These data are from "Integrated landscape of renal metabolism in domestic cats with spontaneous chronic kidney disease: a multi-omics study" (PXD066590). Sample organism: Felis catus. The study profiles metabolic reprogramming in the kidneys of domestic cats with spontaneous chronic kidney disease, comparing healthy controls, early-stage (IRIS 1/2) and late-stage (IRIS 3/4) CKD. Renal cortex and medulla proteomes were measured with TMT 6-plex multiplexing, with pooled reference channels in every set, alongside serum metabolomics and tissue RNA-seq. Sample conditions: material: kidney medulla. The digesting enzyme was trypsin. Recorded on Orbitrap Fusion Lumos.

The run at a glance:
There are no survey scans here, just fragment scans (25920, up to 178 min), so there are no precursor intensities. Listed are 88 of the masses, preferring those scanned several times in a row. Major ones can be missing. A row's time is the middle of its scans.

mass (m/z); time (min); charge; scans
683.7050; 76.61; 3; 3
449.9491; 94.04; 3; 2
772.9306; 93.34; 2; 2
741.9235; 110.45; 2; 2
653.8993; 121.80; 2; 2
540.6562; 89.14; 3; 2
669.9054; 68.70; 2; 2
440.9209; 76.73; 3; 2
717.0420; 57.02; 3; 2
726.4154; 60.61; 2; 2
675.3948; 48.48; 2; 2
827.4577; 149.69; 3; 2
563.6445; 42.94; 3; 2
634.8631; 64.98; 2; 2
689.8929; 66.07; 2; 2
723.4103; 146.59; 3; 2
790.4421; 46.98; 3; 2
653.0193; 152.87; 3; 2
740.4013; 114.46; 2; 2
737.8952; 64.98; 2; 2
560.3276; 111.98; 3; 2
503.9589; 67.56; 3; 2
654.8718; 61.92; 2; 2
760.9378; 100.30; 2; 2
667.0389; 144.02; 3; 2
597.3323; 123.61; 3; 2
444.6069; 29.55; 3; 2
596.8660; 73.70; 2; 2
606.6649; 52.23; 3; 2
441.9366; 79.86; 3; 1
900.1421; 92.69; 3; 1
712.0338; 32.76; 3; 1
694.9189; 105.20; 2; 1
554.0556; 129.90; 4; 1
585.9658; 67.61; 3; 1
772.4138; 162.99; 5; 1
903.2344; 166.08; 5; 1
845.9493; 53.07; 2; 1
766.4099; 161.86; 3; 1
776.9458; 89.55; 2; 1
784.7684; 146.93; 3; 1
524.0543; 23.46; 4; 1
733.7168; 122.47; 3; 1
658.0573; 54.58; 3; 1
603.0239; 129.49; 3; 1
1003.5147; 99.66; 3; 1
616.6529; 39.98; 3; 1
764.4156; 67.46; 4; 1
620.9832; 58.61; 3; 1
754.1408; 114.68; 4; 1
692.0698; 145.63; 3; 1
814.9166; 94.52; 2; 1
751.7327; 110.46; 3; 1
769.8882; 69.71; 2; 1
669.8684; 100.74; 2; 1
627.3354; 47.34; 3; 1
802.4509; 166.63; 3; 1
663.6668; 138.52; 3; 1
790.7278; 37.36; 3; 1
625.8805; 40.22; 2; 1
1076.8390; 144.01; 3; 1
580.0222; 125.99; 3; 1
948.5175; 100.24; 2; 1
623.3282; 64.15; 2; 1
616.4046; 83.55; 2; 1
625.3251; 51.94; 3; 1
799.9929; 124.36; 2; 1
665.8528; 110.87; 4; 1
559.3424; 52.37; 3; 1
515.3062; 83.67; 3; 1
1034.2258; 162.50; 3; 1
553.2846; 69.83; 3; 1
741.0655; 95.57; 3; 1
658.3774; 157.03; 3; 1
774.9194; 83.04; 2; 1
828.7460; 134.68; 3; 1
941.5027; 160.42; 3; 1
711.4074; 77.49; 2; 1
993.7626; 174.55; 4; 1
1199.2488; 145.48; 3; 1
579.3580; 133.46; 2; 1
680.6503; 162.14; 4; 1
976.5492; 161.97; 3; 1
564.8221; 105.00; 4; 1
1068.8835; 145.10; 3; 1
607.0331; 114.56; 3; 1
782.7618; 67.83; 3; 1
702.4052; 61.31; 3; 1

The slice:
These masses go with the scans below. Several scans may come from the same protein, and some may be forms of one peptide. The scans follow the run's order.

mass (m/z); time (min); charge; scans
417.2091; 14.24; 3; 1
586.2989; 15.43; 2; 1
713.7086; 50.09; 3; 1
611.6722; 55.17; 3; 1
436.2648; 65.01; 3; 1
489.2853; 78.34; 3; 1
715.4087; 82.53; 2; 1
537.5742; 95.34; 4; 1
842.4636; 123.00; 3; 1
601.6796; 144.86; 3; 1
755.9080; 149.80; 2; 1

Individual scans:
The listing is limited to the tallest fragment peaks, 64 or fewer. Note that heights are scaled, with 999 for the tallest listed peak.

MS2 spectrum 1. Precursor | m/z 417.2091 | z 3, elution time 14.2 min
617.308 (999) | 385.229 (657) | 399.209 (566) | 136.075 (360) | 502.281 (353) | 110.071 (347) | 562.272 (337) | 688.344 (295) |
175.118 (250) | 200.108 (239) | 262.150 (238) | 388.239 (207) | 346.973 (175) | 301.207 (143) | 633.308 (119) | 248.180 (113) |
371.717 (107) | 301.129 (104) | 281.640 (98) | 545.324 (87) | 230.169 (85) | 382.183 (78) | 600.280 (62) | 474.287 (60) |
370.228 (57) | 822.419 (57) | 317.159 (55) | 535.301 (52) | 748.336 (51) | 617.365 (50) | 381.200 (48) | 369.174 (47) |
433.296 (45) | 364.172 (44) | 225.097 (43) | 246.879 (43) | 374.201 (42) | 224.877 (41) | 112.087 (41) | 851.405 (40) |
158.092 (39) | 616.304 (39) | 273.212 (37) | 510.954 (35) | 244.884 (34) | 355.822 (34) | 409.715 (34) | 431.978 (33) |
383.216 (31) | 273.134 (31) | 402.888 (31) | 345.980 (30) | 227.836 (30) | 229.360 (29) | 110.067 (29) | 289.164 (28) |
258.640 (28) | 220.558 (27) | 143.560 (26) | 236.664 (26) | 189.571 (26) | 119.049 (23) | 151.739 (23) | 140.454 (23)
Best hit: (tmt)-ASNDAYHSR
Confidence in the match: very strong
Source protein: Cystatin C (CST3, D5MTH1)
Assignments:
immonium H	110.071
immonium R-NH3	112.087
immonium Y	136.075
y1-NH3	158.092
y1	175.118
y3 2+	200.108
HS internal	225.097
tag ion	230.169
y2	262.150
YH-CO internal	273.134
a1	273.212
y4 2+	281.640
YH internal	301.129
b1	301.207
y5 2+	317.159
b2-H2O	370.228
y3-H2O	381.200
y3-NH3	382.183
b2	388.239
y3	399.209
a3	474.287
b3	502.281
y4	562.272
b4-NH3	600.280
b4	617.308
y5	633.308
b5	688.344
y6	748.336
b6	851.405

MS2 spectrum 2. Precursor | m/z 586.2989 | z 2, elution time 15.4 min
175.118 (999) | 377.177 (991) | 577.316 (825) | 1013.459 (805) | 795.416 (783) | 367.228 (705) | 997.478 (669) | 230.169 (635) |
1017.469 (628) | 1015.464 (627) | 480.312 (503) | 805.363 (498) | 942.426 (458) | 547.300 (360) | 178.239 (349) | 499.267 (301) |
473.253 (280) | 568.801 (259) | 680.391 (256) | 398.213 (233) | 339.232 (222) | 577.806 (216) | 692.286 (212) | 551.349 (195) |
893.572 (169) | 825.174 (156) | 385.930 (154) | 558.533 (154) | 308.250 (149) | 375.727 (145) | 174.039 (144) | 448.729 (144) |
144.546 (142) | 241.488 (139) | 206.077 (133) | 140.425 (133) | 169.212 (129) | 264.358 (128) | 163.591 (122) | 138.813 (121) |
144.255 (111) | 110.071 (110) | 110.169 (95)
Best hit: (tmt)-HIAEDSDR
Confidence in the match: very strong
Source protein: a variant or close relative of Tropomyosin 1 (TPM1, A0ABI7YX75)
Assignments:
immonium H	110.071
y1	175.118
tag ion	230.169
a1	339.232
b1	367.228
y3	377.177
b5 2+	398.213
b2	480.312
b3	551.349
b4	680.391
y6	692.286
b5	795.416
y7	805.363
b7	997.478

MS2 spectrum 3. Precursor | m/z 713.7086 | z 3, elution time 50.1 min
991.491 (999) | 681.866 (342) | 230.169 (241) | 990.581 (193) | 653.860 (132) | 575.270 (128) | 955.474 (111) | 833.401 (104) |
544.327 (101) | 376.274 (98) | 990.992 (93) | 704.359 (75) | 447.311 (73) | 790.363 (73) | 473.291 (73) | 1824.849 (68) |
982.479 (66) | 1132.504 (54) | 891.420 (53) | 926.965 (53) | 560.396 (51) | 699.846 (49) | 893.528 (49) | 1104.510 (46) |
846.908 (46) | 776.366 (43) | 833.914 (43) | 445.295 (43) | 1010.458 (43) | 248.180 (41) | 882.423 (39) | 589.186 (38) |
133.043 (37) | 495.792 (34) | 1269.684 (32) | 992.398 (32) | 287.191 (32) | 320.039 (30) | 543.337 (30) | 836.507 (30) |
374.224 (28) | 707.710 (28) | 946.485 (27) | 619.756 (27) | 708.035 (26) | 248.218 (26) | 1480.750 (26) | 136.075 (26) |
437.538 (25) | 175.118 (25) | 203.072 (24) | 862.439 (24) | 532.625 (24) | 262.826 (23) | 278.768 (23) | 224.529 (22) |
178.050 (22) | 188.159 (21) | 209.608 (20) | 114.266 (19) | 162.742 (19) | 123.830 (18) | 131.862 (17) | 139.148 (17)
Best hit: (tmt)-GSVAC(cam)EC(cam)RPGFELAK(tmt)
Confidence in the match: very strong
Source protein: Signal peptide, CUB domain and EGF like domain containing 2 (SCUBE2, A0ABI7XGN0)
Assignments:
immonium C(cam)	133.043
tag ion	230.169
b1	287.191
b2	374.224
y1	376.274
a3	445.295
y2	447.311
b3	473.291
y7 2+	495.792
b4	544.327
y3	560.396
b8 2+	575.270
y9 2+	653.860
b5	704.359
parent-H2O 3+	707.710
parent-NH3 3+	708.035
b12 2+	790.363
b6	833.401
y12 2+	833.914
y5	836.507
b13 2+	846.908
b14 2+	882.423
y6	893.528
y14 2+	926.965
y7	990.581
b8-NH3	1132.504

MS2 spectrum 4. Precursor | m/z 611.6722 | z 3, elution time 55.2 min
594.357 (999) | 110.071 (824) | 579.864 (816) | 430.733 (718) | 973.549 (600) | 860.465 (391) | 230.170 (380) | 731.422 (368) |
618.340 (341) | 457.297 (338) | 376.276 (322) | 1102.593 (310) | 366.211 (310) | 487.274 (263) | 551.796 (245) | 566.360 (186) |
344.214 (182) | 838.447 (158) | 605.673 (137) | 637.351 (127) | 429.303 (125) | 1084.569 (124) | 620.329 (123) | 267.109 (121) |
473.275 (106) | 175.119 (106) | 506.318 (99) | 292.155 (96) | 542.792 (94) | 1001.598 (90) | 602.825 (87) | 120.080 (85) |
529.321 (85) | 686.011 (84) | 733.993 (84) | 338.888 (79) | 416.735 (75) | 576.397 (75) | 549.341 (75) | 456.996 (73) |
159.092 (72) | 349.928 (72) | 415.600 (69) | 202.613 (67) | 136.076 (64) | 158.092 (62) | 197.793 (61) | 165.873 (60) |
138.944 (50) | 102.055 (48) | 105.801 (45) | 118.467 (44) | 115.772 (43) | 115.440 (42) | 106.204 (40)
Best hit: (tmt)-NLHHELELGVVMGR
Confidence in the match: very strong
Source protein: Oxaloacetate tautomerase FAHD1, mitochondrial (FAHD1, A0ABI7WB50)
Assignments:
immonium E	102.055
immonium H	110.071
y1-NH3	158.092
y1	175.119
tag ion	230.170
HE internal	267.109
b1	344.214
b4 2+	366.211
a2	429.303
b5 2+	430.733
b2	457.297
b6 2+	487.274
b7-H2O 2+	542.792
b7 2+	551.796
a3	566.360
b3	594.357
parent-H2O 3+	605.673
y6	618.340
y11 2+	620.329
b4	731.422
b5	860.465
b6	973.549
b7-H2O	1084.569
b7	1102.593

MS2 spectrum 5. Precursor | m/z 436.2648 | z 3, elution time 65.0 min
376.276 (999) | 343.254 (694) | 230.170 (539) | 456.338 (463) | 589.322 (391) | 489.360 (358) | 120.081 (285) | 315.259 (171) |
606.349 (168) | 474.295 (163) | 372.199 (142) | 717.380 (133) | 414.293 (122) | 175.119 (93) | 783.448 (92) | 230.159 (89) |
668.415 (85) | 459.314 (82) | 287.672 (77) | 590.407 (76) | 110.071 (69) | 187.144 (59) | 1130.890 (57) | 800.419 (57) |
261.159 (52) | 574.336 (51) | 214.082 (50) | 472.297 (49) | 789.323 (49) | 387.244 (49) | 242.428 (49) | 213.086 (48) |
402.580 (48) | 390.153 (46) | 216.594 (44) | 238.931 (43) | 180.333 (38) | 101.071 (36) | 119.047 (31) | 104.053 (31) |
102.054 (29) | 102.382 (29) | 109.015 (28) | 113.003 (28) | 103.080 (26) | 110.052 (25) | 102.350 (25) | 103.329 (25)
Best hit: (tmt)-IMDQTLK(tmt)
Confidence in the match: very strong
Source protein: Tropomyosin 1 (TPM1, A0ABI7YX75)
Assignments:
immonium Q	101.071
immonium M	104.053
tag ion	230.170
a1	315.259
b1	343.254
y1	376.276
b2	474.295
y2	489.360
b3	589.322
y3	590.407
b4	717.380
b5-H2O	800.419

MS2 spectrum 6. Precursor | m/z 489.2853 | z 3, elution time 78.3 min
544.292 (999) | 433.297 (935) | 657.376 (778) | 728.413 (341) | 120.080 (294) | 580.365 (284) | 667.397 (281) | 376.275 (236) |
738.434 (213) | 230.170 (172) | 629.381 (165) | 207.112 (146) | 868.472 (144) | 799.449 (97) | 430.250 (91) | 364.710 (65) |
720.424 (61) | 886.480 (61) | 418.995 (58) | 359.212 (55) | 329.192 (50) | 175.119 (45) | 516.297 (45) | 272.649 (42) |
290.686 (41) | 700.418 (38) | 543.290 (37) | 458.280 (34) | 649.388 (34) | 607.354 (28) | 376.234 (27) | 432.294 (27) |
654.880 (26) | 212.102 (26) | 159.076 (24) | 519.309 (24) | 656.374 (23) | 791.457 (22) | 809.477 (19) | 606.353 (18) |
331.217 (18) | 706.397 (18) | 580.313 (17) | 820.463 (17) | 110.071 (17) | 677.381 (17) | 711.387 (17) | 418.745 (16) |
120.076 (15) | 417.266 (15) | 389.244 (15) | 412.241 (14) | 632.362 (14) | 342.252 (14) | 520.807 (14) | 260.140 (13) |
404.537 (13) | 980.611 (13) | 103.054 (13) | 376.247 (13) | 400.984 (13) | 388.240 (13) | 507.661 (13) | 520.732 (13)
Best hit: (tmt)-EANLAASFGK(tmt)
Confidence in the match: very strong
Source protein: Dihydrolipoyl dehydrogenase (DLD, A0ABI7X6D9)
Assignments:
immonium F	120.080
AS internal	159.076
tag ion	230.170
y3 2+	290.686
a1	331.217
b1	359.212
y1	376.275
b2-H2O	412.241
b2	430.250
y2	433.297
a3	516.297
b3	544.292
y3	580.365
a4	629.381
y4-H2O	649.388
b4	657.376
y4	667.397
a5	700.418
b5-NH3	711.387
y5-H2O	720.424
b5	728.413
y5	738.434
y6-H2O	791.457
b6	799.449
y6	809.477
b7-H2O	868.472
b7	886.480

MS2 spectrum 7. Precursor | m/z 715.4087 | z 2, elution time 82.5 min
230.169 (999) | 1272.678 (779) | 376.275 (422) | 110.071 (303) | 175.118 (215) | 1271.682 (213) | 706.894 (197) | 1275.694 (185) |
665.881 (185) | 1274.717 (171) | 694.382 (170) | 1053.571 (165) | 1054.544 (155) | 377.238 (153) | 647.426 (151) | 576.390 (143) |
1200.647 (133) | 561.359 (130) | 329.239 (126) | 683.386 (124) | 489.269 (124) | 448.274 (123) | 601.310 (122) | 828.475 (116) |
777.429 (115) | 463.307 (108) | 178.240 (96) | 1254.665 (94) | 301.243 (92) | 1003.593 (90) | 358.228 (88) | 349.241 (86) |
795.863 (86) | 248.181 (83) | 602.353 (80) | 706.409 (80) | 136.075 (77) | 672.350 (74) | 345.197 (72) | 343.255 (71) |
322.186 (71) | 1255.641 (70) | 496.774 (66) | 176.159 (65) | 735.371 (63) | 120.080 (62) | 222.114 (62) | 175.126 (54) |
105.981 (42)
Best hit: (tmt)-FALSEYNK(tmt)
Confidence in the match: strong
Source protein: Cystatin C (CST3, D5MTH1)
Assignments:
immonium F	120.080
immonium Y	136.075
tag ion	230.169
a1	349.241
y1	376.275
b1	377.238
b2	448.274
b3	561.359
parent-H2O 2+	706.409
parent-NH3 2+	706.894
b5	777.429
y7	1053.571
b7	1054.544

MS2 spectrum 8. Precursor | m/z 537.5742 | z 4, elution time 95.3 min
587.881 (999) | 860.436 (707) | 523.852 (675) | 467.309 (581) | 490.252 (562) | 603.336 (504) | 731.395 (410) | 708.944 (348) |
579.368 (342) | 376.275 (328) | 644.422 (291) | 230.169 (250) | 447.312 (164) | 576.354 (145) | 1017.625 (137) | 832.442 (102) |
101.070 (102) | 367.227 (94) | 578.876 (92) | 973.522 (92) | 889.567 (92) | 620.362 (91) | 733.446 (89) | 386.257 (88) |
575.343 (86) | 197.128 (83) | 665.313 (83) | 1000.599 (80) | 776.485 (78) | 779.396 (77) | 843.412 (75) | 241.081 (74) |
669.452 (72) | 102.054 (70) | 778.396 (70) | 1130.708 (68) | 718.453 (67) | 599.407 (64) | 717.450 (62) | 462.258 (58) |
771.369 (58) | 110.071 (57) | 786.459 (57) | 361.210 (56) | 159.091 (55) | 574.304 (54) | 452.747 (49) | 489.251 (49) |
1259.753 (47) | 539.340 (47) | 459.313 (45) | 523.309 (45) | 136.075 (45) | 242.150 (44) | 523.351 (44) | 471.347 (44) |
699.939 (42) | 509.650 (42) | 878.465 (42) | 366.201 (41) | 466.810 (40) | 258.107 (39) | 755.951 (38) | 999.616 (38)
Best hit: (tmt)-MEIQEIQLK(tmt)EAK(tmt)
Confidence in the match: weak
Also possible: (tmt)-MELQEIQLK(tmt)EAK(tmt) - weak
I/L variants: identical fragment masses.
Source protein: Tropomyosin 1 (TPM1, A0ABI7YX75)
Assignments, taking the likeliest candidate:
immonium Q	101.070
immonium E	102.054
tag ion	230.169
IQ internal	242.150
QE internal	258.107
b1	361.210
y1	376.275
y2	447.312
a2	462.258
y4 2+	467.309
LK(tmt) internal	471.347
b2	490.252
y5 2+	523.852
a3	575.343
y3	576.354
y6-H2O 2+	578.876
y6-NH3 2+	579.368
y6 2+	587.881
QLK(tmt) internal	599.407
b3	603.336
y7 2+	644.422
y8-H2O 2+	699.939
y8 2+	708.944
b4	731.395
b9 2+	786.459
a5	832.442
b5-NH3	843.412
b5	860.436
b6	973.522

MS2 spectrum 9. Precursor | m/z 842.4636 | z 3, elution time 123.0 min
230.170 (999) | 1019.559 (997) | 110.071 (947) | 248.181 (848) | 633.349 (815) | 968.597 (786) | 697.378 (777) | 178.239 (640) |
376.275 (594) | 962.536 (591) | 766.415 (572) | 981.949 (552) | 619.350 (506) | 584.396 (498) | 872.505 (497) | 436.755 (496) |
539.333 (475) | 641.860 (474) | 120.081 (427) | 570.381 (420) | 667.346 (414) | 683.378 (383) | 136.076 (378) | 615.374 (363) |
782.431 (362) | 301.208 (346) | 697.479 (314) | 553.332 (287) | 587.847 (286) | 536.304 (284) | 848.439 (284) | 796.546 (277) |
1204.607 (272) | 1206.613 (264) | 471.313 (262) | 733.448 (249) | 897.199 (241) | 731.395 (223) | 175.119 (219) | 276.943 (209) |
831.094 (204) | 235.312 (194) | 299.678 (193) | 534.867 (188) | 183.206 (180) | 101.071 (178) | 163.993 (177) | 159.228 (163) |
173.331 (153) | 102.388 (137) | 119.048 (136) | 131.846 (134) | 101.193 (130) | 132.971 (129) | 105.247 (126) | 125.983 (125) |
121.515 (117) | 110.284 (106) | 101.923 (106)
Best hit: (tmt)-QLILVGDHC(cam)QLGPVVMC(cam)K(tmt)
Confidence in the match: very strong
Source protein: Upf1 domain-containing protein (UPF1, A0ABI8AFG5)
Assignments:
immonium Q	101.071
immonium H	110.071
tag ion	230.170
y1	376.275
b2	471.313
y2	536.304
b8 2+	553.332
b3	584.396
b9 2+	633.349
y3	667.346
b10 2+	697.378
b4	697.479
y4	766.415
b12 2+	782.431
b5	796.546
y6	962.536
b7	968.597
y7	1019.559

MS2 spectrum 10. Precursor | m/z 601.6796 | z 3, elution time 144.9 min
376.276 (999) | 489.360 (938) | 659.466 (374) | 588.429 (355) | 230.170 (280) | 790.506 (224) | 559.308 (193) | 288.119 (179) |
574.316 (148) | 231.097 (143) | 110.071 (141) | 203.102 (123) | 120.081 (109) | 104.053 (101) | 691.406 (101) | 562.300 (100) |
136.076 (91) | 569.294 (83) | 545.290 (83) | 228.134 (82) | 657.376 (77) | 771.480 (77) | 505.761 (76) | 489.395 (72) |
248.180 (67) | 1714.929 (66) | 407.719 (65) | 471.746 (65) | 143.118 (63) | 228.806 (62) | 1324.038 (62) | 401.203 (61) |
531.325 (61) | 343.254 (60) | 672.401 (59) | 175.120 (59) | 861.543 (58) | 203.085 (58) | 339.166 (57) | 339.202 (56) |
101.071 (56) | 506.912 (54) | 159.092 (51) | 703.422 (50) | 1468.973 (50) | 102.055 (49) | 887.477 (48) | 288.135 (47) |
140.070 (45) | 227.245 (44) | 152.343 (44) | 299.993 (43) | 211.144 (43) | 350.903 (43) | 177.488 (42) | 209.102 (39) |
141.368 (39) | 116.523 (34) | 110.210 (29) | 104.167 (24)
Best hit: TEGLSVLNQAMAVIK(tmt)
Confidence in the match: very strong
Source protein: Eukaryotic translation initiation factor 2 subunit 1 (EIF2S1, A0ABI8AB23)
Assignments:
immonium Q	101.071
immonium E	102.055
immonium M	104.053
AM internal	203.085
a2	203.102
LN internal	228.134
tag ion	230.170
b2	231.097
b3	288.119
y1	376.276
b4	401.203
y2	489.360
b6-H2O	569.294
y3	588.429
y4	659.466
y5	790.506
y6	861.543

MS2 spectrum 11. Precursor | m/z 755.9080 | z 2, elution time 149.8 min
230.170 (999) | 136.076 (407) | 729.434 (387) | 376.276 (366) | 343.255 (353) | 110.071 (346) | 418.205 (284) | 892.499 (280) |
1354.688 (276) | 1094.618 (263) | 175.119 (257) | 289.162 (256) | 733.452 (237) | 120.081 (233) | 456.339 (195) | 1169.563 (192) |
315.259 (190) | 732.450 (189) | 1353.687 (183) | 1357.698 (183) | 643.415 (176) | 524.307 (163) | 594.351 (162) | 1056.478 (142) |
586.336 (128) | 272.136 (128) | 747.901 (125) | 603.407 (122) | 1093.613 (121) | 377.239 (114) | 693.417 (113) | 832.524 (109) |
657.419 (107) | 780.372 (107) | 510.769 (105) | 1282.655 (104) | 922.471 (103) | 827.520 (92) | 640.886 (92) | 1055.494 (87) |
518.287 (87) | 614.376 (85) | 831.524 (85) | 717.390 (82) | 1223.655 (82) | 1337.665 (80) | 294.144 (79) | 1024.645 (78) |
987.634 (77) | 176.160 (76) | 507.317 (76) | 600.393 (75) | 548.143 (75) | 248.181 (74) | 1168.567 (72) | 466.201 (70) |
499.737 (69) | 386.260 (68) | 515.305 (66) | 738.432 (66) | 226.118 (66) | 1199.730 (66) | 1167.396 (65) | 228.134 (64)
Best hit: (tmt)-LLFEVFDENR
Confidence in the match: very strong
Source protein: HECT-type E3 ubiquitin transferase (NEDD4L, A0ABI7Y7N2)
Assignments:
immonium F	120.081
y1	175.119
tag ion	230.170
y2-NH3	272.136
y2	289.162
a1	315.259
b1	343.255
y3	418.205
b2	456.339
b3	603.407
b4	732.450
b5	831.524
b7	1093.613
y9	1168.567

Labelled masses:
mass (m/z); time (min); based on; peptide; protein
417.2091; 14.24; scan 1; (tmt)-ASNDAYHSR; CST3
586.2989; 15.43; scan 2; (tmt)-HIAEDSDR; a variant or close relative of TPM1
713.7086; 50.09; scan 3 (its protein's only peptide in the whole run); (tmt)-GSVAC(cam)EC(cam)RPGFELAK(tmt); SCUBE2 (rests on one peptide)
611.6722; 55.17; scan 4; (tmt)-NLHHELELGVVMGR; FAHD1
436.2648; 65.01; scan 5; (tmt)-IMDQTLK(tmt); TPM1
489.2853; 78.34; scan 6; (tmt)-EANLAASFGK(tmt); DLD
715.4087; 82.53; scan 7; (tmt)-FALSEYNK(tmt); CST3
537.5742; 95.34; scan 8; (tmt)-MEIQEIQLK(tmt)EAK(tmt) (I or L uncertain); TPM1
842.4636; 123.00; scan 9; (tmt)-QLILVGDHC(cam)QLGPVVMC(cam)K(tmt); UPF1
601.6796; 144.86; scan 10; TEGLSVLNQAMAVIK(tmt); EIF2S1
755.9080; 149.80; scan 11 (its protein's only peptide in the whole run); (tmt)-LLFEVFDENR; NEDD4L (rests on one peptide)

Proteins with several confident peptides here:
- Scans 1 and 7: 2 peptides of Cystatin C (CST3, D5MTH1). These scans cover residues 56-72 of its 147 residues.
- Scans 2, 5 and 8: 3 peptides of Tropomyosin 1 (TPM1, A0ABI7YX75) or of its close relatives.